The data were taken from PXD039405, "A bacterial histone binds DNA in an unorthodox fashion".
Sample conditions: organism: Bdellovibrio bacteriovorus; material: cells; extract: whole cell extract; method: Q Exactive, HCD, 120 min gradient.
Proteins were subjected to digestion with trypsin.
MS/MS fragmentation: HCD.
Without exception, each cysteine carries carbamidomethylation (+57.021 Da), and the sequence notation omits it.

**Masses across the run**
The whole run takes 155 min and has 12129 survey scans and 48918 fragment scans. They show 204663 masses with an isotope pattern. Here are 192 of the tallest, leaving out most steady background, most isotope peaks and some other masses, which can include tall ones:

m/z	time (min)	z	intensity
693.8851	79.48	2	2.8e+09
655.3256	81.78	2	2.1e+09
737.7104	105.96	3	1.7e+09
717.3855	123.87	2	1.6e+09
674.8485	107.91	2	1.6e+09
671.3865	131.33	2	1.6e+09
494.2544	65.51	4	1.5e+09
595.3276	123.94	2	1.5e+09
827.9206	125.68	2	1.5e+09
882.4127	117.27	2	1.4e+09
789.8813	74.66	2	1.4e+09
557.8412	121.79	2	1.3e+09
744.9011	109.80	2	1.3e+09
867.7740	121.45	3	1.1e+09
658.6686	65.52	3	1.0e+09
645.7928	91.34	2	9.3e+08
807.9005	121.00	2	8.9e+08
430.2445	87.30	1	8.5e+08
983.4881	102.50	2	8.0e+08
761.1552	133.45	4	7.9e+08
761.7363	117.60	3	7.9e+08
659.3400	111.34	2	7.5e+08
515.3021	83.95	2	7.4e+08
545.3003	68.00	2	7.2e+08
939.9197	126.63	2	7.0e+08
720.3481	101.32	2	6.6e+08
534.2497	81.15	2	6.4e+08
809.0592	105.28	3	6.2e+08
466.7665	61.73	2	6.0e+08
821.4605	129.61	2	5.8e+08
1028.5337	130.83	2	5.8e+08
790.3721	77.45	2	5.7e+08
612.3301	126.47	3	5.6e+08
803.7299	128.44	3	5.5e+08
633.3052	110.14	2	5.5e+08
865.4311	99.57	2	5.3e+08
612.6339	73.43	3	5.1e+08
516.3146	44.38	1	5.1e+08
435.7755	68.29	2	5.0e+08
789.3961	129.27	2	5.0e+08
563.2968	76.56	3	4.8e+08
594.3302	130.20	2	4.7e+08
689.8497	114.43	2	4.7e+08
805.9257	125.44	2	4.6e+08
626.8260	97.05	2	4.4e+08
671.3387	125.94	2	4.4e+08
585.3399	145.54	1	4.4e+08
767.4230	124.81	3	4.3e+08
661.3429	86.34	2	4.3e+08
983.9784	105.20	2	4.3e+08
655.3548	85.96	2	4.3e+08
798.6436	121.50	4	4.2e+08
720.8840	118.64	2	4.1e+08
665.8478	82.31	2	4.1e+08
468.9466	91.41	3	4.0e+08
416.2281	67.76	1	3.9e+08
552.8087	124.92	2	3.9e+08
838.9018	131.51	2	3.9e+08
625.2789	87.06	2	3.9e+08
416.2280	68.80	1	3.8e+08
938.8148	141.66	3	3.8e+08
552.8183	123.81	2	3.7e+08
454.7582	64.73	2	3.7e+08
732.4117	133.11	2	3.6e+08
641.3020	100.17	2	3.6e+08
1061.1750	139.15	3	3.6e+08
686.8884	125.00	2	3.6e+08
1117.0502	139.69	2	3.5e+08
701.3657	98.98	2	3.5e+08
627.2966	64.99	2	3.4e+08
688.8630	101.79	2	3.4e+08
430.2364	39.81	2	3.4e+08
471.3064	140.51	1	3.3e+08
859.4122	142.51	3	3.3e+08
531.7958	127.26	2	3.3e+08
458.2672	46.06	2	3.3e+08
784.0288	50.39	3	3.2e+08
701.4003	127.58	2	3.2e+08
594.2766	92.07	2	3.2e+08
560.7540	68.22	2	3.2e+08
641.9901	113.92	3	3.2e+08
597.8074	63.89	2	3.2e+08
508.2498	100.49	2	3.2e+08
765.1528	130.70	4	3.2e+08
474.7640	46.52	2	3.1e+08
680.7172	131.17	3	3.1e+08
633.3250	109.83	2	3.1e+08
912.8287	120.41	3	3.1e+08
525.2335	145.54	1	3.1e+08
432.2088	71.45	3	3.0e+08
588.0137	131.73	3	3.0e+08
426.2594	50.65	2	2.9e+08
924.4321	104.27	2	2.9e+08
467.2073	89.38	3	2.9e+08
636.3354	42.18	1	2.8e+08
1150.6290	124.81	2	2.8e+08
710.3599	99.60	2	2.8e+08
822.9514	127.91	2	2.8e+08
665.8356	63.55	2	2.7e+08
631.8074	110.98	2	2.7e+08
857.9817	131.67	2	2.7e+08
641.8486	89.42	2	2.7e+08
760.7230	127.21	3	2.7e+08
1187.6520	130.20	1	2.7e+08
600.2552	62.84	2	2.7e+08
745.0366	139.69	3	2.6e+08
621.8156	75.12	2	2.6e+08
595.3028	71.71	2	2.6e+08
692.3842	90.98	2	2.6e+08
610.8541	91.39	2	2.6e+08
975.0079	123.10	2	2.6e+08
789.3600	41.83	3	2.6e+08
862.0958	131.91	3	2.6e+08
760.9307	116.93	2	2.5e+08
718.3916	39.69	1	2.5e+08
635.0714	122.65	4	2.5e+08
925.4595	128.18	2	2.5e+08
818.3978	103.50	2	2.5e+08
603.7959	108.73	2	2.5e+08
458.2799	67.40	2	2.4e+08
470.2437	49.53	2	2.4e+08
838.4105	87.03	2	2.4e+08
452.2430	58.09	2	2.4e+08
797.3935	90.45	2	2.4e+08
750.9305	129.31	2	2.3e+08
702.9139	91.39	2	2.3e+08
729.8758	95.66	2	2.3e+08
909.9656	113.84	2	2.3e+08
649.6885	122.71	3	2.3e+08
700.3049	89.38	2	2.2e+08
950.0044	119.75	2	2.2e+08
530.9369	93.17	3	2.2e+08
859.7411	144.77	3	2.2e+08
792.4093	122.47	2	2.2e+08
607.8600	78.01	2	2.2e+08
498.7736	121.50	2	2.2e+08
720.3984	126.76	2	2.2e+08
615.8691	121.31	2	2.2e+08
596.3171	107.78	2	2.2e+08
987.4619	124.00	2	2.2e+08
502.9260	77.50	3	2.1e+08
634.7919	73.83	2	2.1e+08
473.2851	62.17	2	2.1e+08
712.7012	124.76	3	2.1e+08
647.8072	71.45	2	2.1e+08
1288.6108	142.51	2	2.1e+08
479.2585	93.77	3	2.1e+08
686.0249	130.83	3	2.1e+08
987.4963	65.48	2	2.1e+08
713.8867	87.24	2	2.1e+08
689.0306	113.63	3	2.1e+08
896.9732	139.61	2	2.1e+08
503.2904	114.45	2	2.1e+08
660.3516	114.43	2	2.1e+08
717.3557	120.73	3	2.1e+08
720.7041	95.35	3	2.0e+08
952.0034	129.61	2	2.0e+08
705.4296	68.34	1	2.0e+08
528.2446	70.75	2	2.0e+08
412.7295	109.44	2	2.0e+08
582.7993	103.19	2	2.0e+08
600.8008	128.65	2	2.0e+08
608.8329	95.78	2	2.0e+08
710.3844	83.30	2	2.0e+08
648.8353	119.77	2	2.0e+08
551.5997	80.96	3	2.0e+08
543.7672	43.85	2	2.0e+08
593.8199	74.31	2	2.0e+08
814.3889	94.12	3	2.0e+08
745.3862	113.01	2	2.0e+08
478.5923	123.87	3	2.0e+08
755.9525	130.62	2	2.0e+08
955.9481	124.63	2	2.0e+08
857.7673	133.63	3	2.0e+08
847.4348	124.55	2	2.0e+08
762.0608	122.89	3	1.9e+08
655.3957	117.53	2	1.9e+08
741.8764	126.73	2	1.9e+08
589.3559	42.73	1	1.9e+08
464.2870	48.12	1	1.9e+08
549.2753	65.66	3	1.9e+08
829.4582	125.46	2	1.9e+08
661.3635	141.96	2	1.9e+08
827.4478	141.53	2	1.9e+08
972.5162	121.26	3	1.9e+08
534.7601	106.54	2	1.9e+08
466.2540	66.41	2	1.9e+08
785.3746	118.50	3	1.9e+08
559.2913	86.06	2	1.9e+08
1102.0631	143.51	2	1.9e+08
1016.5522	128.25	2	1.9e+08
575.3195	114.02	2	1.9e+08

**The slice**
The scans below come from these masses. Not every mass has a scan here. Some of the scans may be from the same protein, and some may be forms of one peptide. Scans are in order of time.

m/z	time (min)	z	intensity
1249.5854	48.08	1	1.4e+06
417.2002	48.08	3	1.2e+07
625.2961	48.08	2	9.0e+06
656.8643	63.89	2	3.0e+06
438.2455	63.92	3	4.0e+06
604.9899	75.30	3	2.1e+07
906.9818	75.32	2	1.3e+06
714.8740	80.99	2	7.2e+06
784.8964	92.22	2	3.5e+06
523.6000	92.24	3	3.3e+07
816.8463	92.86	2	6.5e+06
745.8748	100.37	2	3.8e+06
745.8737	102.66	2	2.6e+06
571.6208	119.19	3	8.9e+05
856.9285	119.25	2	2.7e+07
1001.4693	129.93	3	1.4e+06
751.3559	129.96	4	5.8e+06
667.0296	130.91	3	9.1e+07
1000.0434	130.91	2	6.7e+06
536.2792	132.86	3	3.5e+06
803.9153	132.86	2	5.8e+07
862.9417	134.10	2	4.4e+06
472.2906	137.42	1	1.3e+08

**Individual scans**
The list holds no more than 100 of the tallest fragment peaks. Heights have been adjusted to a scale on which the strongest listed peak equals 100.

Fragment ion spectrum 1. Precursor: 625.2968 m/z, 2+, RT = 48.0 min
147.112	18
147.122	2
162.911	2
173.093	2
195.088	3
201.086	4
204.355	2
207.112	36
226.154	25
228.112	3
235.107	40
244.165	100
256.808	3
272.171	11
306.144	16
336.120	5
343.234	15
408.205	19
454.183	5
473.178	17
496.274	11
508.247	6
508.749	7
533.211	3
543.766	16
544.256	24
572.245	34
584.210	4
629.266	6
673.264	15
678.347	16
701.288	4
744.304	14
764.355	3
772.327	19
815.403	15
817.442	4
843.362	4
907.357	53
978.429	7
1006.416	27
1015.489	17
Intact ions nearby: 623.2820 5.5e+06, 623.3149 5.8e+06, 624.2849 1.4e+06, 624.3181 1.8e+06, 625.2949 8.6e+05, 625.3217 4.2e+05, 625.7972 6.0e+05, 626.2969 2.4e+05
Proposed peptide: YAAEHGYDVPK
Assignment confidence: very strong
Identified fragments: y1 (147.112); internal AE-CO (173.093); internal HG (195.088); internal AE (201.086); a2 (207.112); y2-H2O (226.154); b2 (235.107); y2 (244.165); b3 (306.144); internal GYD (336.120); y3 (343.234); y7^2 (408.205); b8^2 (454.183); internal HGYD (473.178); y9^2 (508.247); y9^2 isotope (508.749); y10^2 (543.766); b5 (572.245); b6 (629.266); y6 (678.347); y7 (815.403); b8 (907.357); a9 (978.429); b9 (1006.416); y9 (1015.489)

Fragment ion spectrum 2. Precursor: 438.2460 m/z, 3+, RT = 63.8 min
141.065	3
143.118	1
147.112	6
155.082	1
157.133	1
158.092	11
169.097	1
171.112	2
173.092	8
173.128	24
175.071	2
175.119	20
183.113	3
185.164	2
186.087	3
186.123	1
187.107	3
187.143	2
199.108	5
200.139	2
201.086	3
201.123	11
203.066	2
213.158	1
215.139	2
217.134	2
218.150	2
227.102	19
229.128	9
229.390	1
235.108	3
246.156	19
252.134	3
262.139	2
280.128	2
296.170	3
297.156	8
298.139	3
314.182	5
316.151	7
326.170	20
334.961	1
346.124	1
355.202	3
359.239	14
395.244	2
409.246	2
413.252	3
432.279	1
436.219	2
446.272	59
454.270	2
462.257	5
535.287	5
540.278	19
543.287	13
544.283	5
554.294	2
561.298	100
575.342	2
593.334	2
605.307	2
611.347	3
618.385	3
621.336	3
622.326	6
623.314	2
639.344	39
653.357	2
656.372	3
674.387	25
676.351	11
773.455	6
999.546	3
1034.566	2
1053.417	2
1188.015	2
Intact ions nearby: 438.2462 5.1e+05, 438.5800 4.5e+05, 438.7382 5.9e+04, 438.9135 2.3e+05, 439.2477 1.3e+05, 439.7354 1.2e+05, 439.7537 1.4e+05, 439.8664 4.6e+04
Proposed peptide: NAKPEVLDSIAR
Assignment confidence: very strong
Identified fragments: a2 (158.092); internal SI-CO (173.128); internal DS-CO (175.071); y1 (175.119); internal SI-H2O (183.113); internal VL-CO (185.164); b2 (186.087); internal PE-CO (199.108); internal AK (200.139); internal SI (201.123); internal DS (203.066); internal VL (213.158); internal PE (227.102); y2-NH3 (229.128); y2 (246.156); b3-H2O (296.170); b3-NH3 (297.156); internal LDS-H2O (298.139); b3 (314.182); internal LDS (316.151); internal PEV (326.170); y3 (359.239); y4 (446.272); b5 (540.278); y5-H2O (543.287); y5 (561.298); a6 (611.347); b6-H2O (621.336); b6 (639.344); y6-H2O (656.372); y6 (674.387); y7 (773.455); y9 (999.546)

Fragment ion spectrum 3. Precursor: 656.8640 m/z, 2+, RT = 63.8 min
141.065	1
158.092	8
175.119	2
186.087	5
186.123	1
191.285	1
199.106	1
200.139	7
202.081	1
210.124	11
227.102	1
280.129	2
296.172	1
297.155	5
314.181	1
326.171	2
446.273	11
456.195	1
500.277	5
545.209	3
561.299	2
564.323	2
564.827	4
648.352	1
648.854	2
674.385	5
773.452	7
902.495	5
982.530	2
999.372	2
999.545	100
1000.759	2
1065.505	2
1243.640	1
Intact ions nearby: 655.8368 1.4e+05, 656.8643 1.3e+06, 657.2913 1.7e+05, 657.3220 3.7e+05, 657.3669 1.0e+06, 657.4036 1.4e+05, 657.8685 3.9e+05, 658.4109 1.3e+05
Same neutral mass as scan 2, at another charge and at about the same time. Recurring here: that scan's b2, b3, y1, y4, y5, y6, y7 and y9.
Proposed peptide: NAKPEVLDSIAR
Assignment confidence: very strong
Identified fragments: a2 (158.092); y1 (175.119); b2 (186.087); internal PE-CO (199.106); internal AK (200.139); internal PE (227.102); b3-H2O (296.172); b3-NH3 (297.155); b3 (314.181); internal PEV (326.171); y4 (446.273); y9^2 (500.277); y5 (561.299); y10^2 (564.323); precursor-NH3^2 (648.352); y6 (674.385); y7 (773.452); y8 (902.495); y9-NH3 (982.530); y9 (999.545)

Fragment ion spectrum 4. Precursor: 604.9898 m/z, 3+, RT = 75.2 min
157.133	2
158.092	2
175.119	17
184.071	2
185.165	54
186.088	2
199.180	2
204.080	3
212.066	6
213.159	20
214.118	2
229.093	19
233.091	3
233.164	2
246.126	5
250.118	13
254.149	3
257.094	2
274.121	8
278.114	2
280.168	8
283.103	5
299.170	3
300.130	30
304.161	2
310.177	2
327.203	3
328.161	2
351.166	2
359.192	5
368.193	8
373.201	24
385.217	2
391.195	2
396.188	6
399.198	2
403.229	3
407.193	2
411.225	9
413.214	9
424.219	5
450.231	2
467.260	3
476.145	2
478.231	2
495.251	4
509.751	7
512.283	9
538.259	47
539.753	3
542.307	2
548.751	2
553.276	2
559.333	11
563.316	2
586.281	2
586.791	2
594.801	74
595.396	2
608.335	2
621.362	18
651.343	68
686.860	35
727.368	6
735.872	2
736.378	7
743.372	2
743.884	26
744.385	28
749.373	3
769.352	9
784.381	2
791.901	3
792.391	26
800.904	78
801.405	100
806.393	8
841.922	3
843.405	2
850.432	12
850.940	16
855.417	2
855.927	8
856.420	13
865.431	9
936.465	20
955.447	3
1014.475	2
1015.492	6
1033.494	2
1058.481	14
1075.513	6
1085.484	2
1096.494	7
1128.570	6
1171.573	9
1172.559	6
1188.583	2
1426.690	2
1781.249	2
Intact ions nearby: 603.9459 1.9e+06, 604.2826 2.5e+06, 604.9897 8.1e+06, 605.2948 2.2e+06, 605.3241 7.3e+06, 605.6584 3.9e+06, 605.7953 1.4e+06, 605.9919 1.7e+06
Proposed peptide: LVNNAILGGTDADRVER
Assignment confidence: very strong
Identified fragments: y1-NH3 (158.092); y1 (175.119); a2 (185.165); internal NA (186.088); b2 (213.159); internal VN (214.118); internal NN (229.093); y4^2 (280.168); internal NAI (299.170); internal NNA (300.130); y2 (304.161); b3-NH3 (310.177); b3 (327.203); internal VNN (328.161); y6^2 (373.201); y3-H2O (385.217); internal VNNA (399.198); y3 (403.229); internal NNAI (413.214); b4-NH3 (424.219); b5-NH3 (495.251); y9^2 (509.751); b5 (512.283); y10^2 (538.259); y4-NH3 (542.307); y4 (559.333); y11^2 (594.801); b6-NH3 (608.335); y12^2 (651.343); y13^2 (686.860); y14^2 (743.884); y14^2 isotope (744.385); y15-H2O^2 (791.901); y15-NH3^2 (792.391); y15^2 (800.904); y15^2 isotope (801.405); y16-NH3^2 (841.922); y16^2 (850.432); y16^2 isotope (850.940); y10-NH3 (1058.481); y10 (1075.513); y11-NH3 (1171.573)
Probably mixed in: NYLFTSESVSEGHPDK (3+, m/z 603.95): b2 (278.114); y3 (359.192); b3 (391.195); y5 (553.276); y7 (769.352); y9 (955.447)

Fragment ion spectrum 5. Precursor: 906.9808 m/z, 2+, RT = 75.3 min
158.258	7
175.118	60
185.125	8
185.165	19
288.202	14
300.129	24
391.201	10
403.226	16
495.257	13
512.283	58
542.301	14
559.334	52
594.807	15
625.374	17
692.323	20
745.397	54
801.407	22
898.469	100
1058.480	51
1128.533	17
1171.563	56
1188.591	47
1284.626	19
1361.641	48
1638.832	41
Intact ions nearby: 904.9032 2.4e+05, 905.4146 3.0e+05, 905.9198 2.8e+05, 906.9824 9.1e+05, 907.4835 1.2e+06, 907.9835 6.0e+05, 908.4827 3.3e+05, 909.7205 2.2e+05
Same neutral mass as scan 4, in a different charge state and at about the same time. The peaks in common include scan 4's b5, y1, y3, y4 and y11^2.
Proposed peptide: LVNNAILGGTDADRVER
Assignment confidence: strong
Identified fragments: y1 (175.118); a2 (185.165); internal NNA (300.129); y3 (403.226); b5-NH3 (495.257); b5 (512.283); y4-NH3 (542.301); y4 (559.334); y11^2 (594.807); b6 (625.374); y6 (745.397); precursor-NH3^2 (898.469); y10-NH3 (1058.480); y11-NH3 (1171.563); y11 (1188.591); b16 (1638.832)

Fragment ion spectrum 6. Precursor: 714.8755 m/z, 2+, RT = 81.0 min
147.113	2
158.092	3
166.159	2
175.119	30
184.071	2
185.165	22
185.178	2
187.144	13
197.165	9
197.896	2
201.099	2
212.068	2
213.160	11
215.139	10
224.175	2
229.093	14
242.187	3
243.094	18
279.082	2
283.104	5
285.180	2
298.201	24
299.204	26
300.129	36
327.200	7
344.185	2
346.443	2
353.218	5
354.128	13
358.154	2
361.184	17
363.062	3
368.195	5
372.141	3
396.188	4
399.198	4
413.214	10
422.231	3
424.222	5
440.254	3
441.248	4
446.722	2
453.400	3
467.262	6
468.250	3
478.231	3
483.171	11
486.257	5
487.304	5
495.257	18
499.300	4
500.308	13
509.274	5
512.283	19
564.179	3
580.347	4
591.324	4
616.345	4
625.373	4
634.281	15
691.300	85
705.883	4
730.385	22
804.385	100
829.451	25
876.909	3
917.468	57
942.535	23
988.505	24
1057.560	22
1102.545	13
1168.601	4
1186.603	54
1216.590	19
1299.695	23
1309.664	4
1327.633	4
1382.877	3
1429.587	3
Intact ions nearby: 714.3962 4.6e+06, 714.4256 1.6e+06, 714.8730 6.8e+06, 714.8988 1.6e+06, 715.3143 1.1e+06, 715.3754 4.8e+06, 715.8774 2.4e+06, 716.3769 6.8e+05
Against scan 5, this peptide measures about 384.21 Da lighter. Recurring here: that scan's b5, b6 and y1. Shifted by that mass: scan 5's y6 to 361.184 (y3 here), y11 to 804.385 (y8 here).
Proposed peptide: LVNNAILGGTDADR
Assignment confidence: very strong
Identified fragments: y1-NH3 (158.092); y1 (175.119); a2 (185.165); internal NN-CO (201.099); b2 (213.160); internal NN (229.093); a3 (299.204); internal NNA (300.129); b3 (327.200); y3 (361.184); internal VNNA (399.198); internal NNAI (413.214); b4-NH3 (424.222); b4 (441.248); b5-NH3 (495.257); b5 (512.283); b6 (625.373); y6 (634.281); y7 (691.300); y8 (804.385); y9 (917.468); y10 (988.505); y11 (1102.545); y12 (1216.590)
Probably mixed in: KIEDLVNEQIAR (2+, m/z 714.40): b2 (242.187); b4 (486.257); y5 (616.345); y6 (730.385); y7 (829.451); y8 (942.535); y9 (1057.560); y10 (1186.603); y11 (1299.695)

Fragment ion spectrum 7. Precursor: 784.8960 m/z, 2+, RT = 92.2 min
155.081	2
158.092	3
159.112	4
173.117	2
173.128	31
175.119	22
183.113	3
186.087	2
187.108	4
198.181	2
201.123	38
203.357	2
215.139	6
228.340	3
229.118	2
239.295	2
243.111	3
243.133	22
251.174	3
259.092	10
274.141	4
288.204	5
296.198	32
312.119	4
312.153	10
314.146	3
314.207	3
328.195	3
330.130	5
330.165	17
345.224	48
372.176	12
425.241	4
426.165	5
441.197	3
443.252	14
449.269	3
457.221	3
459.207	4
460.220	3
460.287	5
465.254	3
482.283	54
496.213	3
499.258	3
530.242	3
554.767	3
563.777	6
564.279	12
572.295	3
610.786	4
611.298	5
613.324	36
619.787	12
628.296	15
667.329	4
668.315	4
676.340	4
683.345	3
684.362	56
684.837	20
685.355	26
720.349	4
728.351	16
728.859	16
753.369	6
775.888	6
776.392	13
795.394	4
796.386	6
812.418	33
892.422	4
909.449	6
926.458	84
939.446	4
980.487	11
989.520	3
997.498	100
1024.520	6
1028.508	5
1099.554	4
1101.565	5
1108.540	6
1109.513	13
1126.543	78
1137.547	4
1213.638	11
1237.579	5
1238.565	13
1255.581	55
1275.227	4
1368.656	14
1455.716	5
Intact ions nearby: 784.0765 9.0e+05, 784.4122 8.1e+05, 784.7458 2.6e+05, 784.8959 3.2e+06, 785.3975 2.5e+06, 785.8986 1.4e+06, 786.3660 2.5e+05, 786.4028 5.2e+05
Proposed peptide: LSLEEANQAMHGLR
Assignment confidence: very strong
Identified fragments: y1-NH3 (158.092); a2 (173.128); y1 (175.119); b2-H2O (183.113); internal AN (186.087); b2 (201.123); internal LE-CO (215.139); internal NQ (243.111); internal LE (243.133); internal EE (259.092); y2 (288.204); b3-H2O (296.198); internal EEA-H2O (312.119); internal SLE-H2O (312.153); internal ANQ (314.146); b3 (314.207); y3-NH3 (328.195); internal EEA (330.130); internal SLE (330.165); y3 (345.224); internal LEE (372.176); b4-H2O (425.241); b4 (443.252); internal SLEE (459.207); y4-NH3 (465.254); y4 (482.283); y9^2 (499.258); y10-H2O^2 (554.767); y10^2 (563.777); b5 (572.295); y5 (613.324); y11-NH3^2 (619.787); y11^2 (628.296); y6-NH3 (667.329); y6 (684.362); y12^2 (684.837); y13^2 (728.351); y13^2 isotope (728.859); precursor-H2O^2 (775.888); precursor-NH3^2 (776.392); y7-NH3 (795.394); y7 (812.418); y8 (926.458); b9-NH3 (939.446); y9 (997.498); y10-H2O (1108.540); y10-NH3 (1109.513); y10 (1126.543); y11-H2O (1237.579); y11-NH3 (1238.565); y11 (1255.581); y12 (1368.656); y13 (1455.716)

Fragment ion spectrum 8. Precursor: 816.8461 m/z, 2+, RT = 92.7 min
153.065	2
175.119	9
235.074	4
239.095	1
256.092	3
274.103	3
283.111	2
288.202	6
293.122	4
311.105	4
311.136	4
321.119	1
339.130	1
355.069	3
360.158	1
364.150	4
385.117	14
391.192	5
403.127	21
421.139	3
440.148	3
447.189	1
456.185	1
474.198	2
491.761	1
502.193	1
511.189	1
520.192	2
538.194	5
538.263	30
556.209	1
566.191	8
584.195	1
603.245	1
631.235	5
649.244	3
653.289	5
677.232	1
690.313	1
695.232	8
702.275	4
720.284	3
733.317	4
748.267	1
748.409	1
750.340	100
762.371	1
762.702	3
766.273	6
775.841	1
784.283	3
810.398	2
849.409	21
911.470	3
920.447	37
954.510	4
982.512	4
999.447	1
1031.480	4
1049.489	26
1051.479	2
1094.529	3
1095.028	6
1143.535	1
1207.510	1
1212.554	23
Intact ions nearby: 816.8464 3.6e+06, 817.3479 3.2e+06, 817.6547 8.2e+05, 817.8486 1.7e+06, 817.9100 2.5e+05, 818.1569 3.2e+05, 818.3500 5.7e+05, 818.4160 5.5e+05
Proposed peptide: EGSM[Oxidation]YEAVPDFSER
Assignment confidence: very strong
Identified fragments: y1 (175.119); internal SM[Oxidation] (235.074); b3-H2O (256.092); b3 (274.103); internal M[Oxidation]Y-CO (283.111); internal M[Oxidation]Y (311.105); internal PDF (360.158); internal YEA (364.150); y3 (391.192); b4-H2O (403.127); b4 (421.139); internal M[Oxidation]YE (440.148); internal PDFS (447.189); internal M[Oxidation]YEA (511.189); y4 (538.263); b5-H2O (566.191); b6-CH4SO (649.244); y5 (653.289); b6-H2O (695.232); b7-CH4SO (720.284); y6-NH3 (733.317); y6 (750.340); b7-H2O (766.273); b7 (784.283); y7 (849.409); y8 (920.447); y9-H2O (1031.480); y9 (1049.489); y10 (1212.554)

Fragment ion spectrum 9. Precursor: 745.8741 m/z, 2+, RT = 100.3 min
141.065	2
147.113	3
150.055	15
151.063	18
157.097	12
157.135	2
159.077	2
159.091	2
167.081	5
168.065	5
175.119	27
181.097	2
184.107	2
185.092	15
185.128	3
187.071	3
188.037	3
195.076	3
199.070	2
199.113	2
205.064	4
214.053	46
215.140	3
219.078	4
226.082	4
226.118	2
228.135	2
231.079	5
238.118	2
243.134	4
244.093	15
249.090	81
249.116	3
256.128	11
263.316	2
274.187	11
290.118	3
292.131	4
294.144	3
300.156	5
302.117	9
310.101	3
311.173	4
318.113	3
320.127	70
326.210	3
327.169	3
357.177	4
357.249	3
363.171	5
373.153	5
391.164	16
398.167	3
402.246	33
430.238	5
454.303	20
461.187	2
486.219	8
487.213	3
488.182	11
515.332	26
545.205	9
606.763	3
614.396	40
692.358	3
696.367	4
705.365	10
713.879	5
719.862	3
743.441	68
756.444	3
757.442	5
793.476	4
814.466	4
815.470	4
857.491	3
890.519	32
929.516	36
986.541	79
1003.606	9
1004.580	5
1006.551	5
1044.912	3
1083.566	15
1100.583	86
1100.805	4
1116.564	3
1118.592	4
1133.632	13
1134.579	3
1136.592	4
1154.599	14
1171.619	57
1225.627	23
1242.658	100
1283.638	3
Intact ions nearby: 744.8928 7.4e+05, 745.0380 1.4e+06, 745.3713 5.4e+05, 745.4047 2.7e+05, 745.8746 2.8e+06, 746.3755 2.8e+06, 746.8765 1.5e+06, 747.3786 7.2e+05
Proposed peptide: TM[Oxidation]AANGWEVIQVR
Assignment confidence: very strong
Identified fragments: Imm-W (159.091); y1 (175.119); b2-CH4SO (185.092); internal M[Oxidation]A (219.078); internal QV (228.135); b2-H2O (231.079); b2 (249.090); b3-CH4SO (256.128); y2 (274.187); internal M[Oxidation]AA (290.118); a3 (292.131); b3-H2O (302.117); b3 (320.127); a4 (363.171); b4-H2O (373.153); b4 (391.164); y3 (402.246); b5-NH3 (488.182); y4 (515.332); b6-NH3 (545.205); y5 (614.396); precursor-CH4SO^2 (713.879); y6 (743.441); y7 (929.516); y8 (986.541); y9-NH3 (1083.566); y9 (1100.583); y10-NH3 (1154.599); y10 (1171.619); y11-NH3 (1225.627); y11 (1242.658)

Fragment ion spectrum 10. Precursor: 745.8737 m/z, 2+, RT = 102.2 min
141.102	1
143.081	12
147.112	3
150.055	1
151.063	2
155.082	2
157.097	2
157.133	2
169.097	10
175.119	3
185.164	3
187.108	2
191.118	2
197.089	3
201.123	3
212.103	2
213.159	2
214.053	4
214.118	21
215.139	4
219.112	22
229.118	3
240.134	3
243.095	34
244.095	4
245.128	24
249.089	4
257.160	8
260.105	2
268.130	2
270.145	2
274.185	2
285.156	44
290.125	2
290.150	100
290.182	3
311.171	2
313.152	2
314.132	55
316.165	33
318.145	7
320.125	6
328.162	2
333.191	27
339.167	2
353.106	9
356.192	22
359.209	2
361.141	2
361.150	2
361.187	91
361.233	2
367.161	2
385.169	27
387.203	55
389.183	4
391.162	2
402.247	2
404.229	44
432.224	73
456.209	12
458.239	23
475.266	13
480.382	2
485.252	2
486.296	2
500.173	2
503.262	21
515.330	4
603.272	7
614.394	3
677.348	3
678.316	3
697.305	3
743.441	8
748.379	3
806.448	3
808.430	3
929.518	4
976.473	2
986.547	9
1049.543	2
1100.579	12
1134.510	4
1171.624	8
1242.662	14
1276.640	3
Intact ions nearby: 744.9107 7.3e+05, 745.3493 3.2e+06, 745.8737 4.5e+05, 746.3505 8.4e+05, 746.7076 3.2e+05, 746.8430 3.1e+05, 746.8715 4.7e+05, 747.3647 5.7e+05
Same precursor as scan 9, but 2 min later. Recurring here: that scan's y4, y5, y6, y7, y8, y9, y10 and y11.
Proposed peptide: TM[Oxidation]AANGWEVIQVR
Assignment confidence: strong
Identified fragments: y1 (175.119); b2 (249.089); y2-NH3 (257.160); y2 (274.185); b3 (320.125); b4 (391.162); y3 (402.247); y8-NH3^2 (485.252); y4 (515.330); y5 (614.394); y6 (743.441); y7 (929.518); y8 (986.547); y9 (1100.579); y10 (1171.624); y11 (1242.662)

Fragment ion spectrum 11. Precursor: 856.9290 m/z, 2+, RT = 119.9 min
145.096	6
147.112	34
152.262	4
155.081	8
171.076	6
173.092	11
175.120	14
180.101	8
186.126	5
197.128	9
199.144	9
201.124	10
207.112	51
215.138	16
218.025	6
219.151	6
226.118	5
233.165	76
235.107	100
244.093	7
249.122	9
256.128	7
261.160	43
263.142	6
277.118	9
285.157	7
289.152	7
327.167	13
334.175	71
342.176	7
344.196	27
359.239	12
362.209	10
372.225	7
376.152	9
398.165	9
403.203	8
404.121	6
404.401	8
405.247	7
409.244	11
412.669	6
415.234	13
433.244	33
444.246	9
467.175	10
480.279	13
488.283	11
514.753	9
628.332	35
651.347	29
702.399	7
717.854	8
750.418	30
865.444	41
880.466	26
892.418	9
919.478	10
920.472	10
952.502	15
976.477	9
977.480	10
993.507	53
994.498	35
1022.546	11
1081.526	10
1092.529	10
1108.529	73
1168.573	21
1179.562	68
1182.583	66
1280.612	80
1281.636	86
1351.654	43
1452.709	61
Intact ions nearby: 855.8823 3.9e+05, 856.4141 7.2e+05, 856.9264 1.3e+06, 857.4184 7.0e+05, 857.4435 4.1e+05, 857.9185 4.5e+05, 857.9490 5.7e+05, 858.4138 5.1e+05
Proposed peptide: FLTATADQDVYEALR
Assignment confidence: very strong
Identified fragments: internal TA-CO (145.096); internal TA-H2O (155.081); internal TA (173.092); y1 (175.120); internal LT-H2O (197.128); internal LT (215.138); a2 (233.165); internal DQ (244.093); b2 (261.160); internal VY (263.142); b3-H2O (344.196); y3 (359.239); b3 (362.209); a4 (405.247); b4-H2O (415.234); b4 (433.244); y4 (488.283); y5 (651.347); y13-H2O^2 (717.854); y6 (750.418); y7 (865.444); y8-NH3 (976.477); y8-NH3 isotope (977.480); y8 (993.507); y9 (1108.529); y10 (1179.562); y11 (1280.612); y12 (1351.654); y13 (1452.709)
Probably mixed in: SFVVVTEMNQVAYVK (2+, m/z 857.45): y1 (147.112); b2 (235.107); b3 (334.175); y3 (409.244); y4 (480.279); y10 (1182.583)

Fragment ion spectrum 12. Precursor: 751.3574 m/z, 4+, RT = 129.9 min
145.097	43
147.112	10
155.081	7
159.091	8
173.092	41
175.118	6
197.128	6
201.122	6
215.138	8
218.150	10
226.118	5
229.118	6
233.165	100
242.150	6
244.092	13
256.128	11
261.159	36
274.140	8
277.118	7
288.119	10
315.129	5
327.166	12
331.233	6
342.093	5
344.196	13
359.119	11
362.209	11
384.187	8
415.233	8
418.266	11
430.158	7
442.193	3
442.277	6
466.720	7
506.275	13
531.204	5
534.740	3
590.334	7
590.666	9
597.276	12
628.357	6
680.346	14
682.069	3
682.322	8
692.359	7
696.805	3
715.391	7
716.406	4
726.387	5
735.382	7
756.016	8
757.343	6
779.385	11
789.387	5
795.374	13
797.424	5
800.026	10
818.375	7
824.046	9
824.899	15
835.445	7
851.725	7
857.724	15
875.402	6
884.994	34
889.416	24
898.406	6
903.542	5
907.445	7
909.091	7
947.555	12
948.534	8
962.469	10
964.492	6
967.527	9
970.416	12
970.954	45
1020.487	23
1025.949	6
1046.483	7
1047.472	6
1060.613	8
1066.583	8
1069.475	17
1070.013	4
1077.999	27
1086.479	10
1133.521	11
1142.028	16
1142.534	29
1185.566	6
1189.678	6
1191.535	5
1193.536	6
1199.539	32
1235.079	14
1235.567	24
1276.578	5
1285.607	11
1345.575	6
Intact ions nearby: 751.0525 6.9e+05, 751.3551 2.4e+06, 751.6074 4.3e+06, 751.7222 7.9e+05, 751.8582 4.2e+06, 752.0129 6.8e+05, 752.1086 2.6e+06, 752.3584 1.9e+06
Proposed peptide: FLTATADQDVYEALRDFGGHDMMSLAK
Assignment confidence: very strong
Identified fragments: internal TA-CO (145.097); y1 (147.112); internal TA-H2O (155.081); internal TA (173.092); internal LT-H2O (197.128); y2-NH3 (201.122); internal LT (215.138); y2 (218.150); a2 (233.165); internal DQ (244.092); internal TAT-H2O (256.128); b2 (261.159); internal TAT (274.140); internal TAD (288.119); internal ADQ (315.129); y3 (331.233); b3-H2O (344.196); internal DQD (359.119); b3 (362.209); b4-H2O (415.233); y4 (418.266); internal ADQD (430.158); y8^2 (466.720); y11^2 (597.276); y6 (680.346); y14^2 (789.387); y7 (795.374); y21^3 (800.026); y15^2 (824.899); y16^2 (889.416); y17^2 (970.954); y18^2 (1020.487); y10 (1046.483); y19^2 (1077.999); y20-NH3^2 (1133.521); y20^2 (1142.028); y20^2 isotope (1142.534); y11 (1193.536); y21^2 (1199.539); y23-H2O^2 (1276.578)
Probably mixed in: YHQNVDLSEVVGLAALM[Oxidation]TFK (3+, m/z 751.05): y6 (726.387); y7 (797.424); y9 (967.527); b9 (1086.479)

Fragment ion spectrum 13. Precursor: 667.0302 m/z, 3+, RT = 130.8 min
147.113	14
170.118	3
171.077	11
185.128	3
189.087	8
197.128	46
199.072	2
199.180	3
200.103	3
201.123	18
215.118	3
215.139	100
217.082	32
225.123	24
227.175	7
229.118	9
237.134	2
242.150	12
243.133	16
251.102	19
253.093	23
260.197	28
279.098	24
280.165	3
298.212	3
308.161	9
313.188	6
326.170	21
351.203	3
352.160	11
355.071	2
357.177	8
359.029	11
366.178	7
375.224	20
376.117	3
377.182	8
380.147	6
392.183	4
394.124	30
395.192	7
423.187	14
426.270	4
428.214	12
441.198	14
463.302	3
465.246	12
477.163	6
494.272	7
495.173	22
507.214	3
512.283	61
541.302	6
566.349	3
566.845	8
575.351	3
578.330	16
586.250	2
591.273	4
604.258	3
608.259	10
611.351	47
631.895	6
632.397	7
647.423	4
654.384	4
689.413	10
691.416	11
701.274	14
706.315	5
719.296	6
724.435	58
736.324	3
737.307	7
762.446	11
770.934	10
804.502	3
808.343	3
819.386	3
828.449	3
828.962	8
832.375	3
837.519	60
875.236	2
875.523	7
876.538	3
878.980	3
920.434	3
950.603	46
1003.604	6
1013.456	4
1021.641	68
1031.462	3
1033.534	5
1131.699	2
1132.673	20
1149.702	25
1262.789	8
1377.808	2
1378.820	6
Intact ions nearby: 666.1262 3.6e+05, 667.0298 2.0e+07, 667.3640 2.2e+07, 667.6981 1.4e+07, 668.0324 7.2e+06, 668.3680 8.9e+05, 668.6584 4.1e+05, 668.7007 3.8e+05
Proposed peptide: ELTDYDLQALLLVHDLK
Assignment confidence: very strong
Identified fragments: y1 (147.113); internal AL (185.128); internal TD-CO (189.087); internal TD-H2O (199.072); internal LL-CO (199.180); internal QA (200.103); internal DL-CO (201.123); a2 (215.139); internal TD (217.082); b2-H2O (225.123); internal LL (227.175); internal DL (229.118); internal VH (237.134); internal LQ (242.150); b2 (243.133); internal DY-CO (251.102); internal HD (253.093); y2 (260.197); internal DY (279.098); internal ALL (298.212); internal LQA (313.188); b3-H2O (326.170); internal VHD (352.160); internal DLQ (357.177); internal HDL (366.178); y3 (375.224); internal TDY (380.147); internal YDL (392.183); internal DYD (394.124); internal LQAL (426.270); internal DLQA (428.214); b4-H2O (441.198); internal LLVH (463.302); internal LVHD (465.246); y4-H2O (494.272); internal TDYD (495.173); y4 (512.283); y10-H2O^2 (566.349); y10-NH3^2 (566.845); y10^2 (575.351); b5-H2O (604.258); y5 (611.351); y11^2 (631.895); y11^2 isotope (632.397); y12^2 (689.413); y6 (724.435); y13^2 (770.934); y14^2 (828.449); b7-H2O (832.375); y7 (837.519); y15^2 (878.980); y8 (950.603); y9 (1021.641); b9-H2O (1031.462); y10-NH3 (1132.673); y10 (1149.702); y11 (1262.789); y12 (1377.808)

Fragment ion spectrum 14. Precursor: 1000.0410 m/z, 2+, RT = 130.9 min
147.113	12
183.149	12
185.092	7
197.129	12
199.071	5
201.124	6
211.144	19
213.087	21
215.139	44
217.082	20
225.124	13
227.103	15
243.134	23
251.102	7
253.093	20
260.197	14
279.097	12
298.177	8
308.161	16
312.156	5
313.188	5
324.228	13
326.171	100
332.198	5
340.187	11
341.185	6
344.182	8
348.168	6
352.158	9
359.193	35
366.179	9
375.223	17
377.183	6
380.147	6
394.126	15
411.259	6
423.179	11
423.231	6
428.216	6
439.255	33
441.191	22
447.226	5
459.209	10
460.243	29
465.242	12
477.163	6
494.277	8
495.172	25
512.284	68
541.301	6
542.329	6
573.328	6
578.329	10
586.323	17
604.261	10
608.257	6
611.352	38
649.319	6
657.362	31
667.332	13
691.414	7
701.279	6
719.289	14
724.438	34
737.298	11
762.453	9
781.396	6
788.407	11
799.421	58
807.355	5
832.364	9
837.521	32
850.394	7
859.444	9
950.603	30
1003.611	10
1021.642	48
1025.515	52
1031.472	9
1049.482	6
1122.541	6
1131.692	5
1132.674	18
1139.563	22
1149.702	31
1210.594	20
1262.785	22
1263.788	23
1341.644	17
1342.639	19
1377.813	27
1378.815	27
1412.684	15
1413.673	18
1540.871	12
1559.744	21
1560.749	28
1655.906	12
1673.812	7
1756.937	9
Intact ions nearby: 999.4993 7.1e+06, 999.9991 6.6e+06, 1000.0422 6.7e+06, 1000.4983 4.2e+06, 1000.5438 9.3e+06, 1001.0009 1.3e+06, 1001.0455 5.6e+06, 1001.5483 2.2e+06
The same neutral mass as scan 13, at another charge and at about the same time. Shared peaks include scan 13's y5, y6, y7, y8, y9, y10, y11 and y12.
Proposed peptide: ELTDYDLQALLLVHDLK
Assignment confidence: very strong
Identified fragments: y1 (147.113); internal TD-H2O (199.071); a2 (215.139); internal TD (217.082); b2-H2O (225.124); b2 (243.134); internal DY-CO (251.102); internal HD (253.093); y2 (260.197); internal DY (279.097); internal LQA (313.188); b3-H2O (326.171); b3 (344.182); internal HDL (366.179); y3 (375.223); internal TDY (380.147); internal DYD (394.126); internal DLQA (428.216); b4 (459.209); y4-H2O (494.277); internal TDYD (495.172); y4 (512.284); b5-H2O (604.261); y5 (611.352); b6-H2O (719.289); y6 (724.438); b6 (737.298); y7 (837.521); y8 (950.603); y9 (1021.642); b9-H2O (1031.472); b9 (1049.482); y10-H2O (1131.692); y10-NH3 (1132.674); y10 (1149.702); y11 (1262.785); y11 isotope (1263.788); y12 (1377.813); y12 isotope (1378.815); y13 (1540.871); y14 (1655.906); y15 (1756.937)
Probably mixed in: DPIIFAMANPEPEITPDK (2+, m/z 999.50): b2 (213.087); y3 (359.193); b4 (439.255); y4 (460.243); y5 (573.328); b5 (586.323); b6 (657.362); b7 (788.407); y7 (799.421); b8 (859.444); y9 (1025.515); y10 (1139.563); y11 (1210.594); y12 (1341.644); y13 (1412.684); y14 (1559.744)

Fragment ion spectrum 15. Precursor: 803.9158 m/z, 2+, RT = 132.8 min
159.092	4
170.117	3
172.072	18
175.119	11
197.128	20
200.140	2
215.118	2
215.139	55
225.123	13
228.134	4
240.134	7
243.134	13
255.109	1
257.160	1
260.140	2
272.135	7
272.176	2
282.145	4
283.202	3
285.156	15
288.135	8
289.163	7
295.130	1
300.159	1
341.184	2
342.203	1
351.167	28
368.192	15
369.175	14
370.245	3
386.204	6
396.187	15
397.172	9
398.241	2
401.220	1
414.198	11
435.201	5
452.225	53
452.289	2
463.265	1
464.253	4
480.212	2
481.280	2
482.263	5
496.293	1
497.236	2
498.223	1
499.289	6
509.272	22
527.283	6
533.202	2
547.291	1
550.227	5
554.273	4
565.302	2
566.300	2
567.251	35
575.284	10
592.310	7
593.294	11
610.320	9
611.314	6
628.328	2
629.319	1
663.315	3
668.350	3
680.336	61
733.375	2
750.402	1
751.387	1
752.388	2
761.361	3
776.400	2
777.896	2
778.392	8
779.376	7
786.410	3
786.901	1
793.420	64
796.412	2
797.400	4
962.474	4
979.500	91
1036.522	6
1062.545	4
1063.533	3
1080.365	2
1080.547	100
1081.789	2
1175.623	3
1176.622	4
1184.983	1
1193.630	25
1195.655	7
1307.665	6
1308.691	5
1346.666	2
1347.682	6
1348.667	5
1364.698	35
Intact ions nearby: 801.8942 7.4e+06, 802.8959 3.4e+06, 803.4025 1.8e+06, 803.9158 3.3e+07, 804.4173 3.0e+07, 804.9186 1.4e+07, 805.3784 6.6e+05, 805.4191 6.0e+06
Proposed peptide: EIGNLTWILDYNR
Assignment confidence: very strong
Identified fragments: Imm-W (159.092); internal GN (172.072); y1 (175.119); internal NL-CO (200.140); a2 (215.139); b2-H2O (225.123); internal NL (228.134); b2 (243.134); internal TW-CO (260.140); y2-NH3 (272.135); b3-H2O (282.145); internal IGN (285.156); internal TW (288.135); y2 (289.163); b3 (300.159); internal ILD (342.203); a4 (386.204); b4-H2O (396.187); b4-NH3 (397.172); internal IGNL (398.241); internal LTW (401.220); b4 (414.198); y3-NH3 (435.201); y3 (452.225); a5 (499.289); b5-H2O (509.272); b5 (527.283); y4-NH3 (550.227); y4 (567.251); b6-H2O (610.320); b6 (628.328); y5-NH3 (663.315); y5 (680.336); y6-NH3 (776.400); y6 (793.420); y7-NH3 (962.474); y7 (979.500); y8-H2O (1062.545); y8 (1080.547); y9-H2O (1175.623); y9-H2O isotope (1176.622); y9 (1193.630); y10 (1307.665); y11 (1364.698)

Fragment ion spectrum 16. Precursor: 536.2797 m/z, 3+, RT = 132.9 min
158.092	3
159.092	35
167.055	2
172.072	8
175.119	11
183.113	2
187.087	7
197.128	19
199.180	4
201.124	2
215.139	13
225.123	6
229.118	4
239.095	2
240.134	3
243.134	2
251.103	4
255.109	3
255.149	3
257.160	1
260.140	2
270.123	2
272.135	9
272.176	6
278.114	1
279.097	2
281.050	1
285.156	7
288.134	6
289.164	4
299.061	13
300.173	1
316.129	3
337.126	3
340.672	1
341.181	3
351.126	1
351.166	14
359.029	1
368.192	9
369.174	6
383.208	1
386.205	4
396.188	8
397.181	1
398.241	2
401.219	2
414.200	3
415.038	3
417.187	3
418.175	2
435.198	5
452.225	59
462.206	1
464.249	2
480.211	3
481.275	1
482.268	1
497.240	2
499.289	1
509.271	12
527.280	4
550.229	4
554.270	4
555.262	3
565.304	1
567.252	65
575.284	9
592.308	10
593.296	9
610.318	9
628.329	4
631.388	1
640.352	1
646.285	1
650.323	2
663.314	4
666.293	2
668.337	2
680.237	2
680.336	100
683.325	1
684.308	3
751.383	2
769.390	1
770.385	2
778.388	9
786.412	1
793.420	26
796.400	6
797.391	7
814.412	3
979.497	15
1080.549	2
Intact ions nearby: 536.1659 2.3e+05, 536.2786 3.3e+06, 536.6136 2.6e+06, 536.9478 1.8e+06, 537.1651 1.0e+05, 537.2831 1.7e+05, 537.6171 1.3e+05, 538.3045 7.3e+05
The same neutral mass as scan 15, in a different charge state and at about the same time. The peaks in common include that scan's y1, y2, y3, y4, y5, y6, y7 and y8.
Proposed peptide: EIGNLTWILDYNR
Assignment confidence: very strong
Identified fragments: y1-NH3 (158.092); Imm-W (159.092); internal GN (172.072); y1 (175.119); internal LD-CO (201.124); a2 (215.139); b2-H2O (225.123); internal LD (229.118); b2 (243.134); internal DY-CO (251.103); internal TW-CO (260.140); internal TW-H2O (270.123); y2-NH3 (272.135); internal WI-CO (272.176); internal YN (278.114); internal DY (279.097); internal IGN (285.156); internal TW (288.134); y2 (289.164); internal WI (300.173); y5^2 (340.672); internal LTW-H2O (383.208); a4 (386.205); b4-H2O (396.188); internal IGNL (398.241); internal LTW (401.219); b4 (414.200); y3-NH3 (435.198); y3 (452.225); a5 (499.289); b5-H2O (509.271); b5 (527.280); y4-NH3 (550.229); y4 (567.252); b6-H2O (610.318); b6 (628.329); y5-NH3 (663.314); y5 (680.336); a7 (786.412); y6 (793.420); b7-H2O (796.400); b7 (814.412); y7 (979.497); y8 (1080.549)

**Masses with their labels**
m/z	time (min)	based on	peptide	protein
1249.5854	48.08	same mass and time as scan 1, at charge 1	YAAEHGYDVPK	ace
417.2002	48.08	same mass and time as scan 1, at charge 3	YAAEHGYDVPK	ace
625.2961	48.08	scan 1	YAAEHGYDVPK	ace
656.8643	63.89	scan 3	NAKPEVLDSIAR	ace
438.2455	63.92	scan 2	NAKPEVLDSIAR	ace
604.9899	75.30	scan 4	LVNNAILGGTDADRVER	ace
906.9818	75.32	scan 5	LVNNAILGGTDADRVER	ace
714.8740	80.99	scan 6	LVNNAILGGTDADR	ace
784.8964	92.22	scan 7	LSLEEANQAMHGLR	ace
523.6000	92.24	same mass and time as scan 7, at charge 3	LSLEEANQAMHGLR	ace
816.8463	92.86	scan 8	EGSM[Oxidation]YEAVPDFSER	ace
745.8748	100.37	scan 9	TM[Oxidation]AANGWEVIQVR	ace
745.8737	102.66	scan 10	TM[Oxidation]AANGWEVIQVR	ace
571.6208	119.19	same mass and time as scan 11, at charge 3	FLTATADQDVYEALR	ace
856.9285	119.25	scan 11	FLTATADQDVYEALR	ace
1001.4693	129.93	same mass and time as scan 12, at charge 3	FLTATADQDVYEALRDFGGHDMMSLAK	ace
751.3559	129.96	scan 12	FLTATADQDVYEALRDFGGHDMMSLAK	ace
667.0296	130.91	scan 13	ELTDYDLQALLLVHDLK	ace
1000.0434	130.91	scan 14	ELTDYDLQALLLVHDLK	ace
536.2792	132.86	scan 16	EIGNLTWILDYNR	ace
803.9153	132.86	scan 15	EIGNLTWILDYNR	ace
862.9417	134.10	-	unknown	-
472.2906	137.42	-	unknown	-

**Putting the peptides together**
- Scans 1, 2, 3, 4, 5, 6, 7, 8, 9, 10, 11, 12, 13, 14, 15 and 16: 11 peptides of Pyruvate dehydrogenase E1 component (ace, Q6MQR6). These scans cover residues 8-19, 101-114, 160-170, 185-211, 219-248, 272-288 and 304-330 of its 938 residues.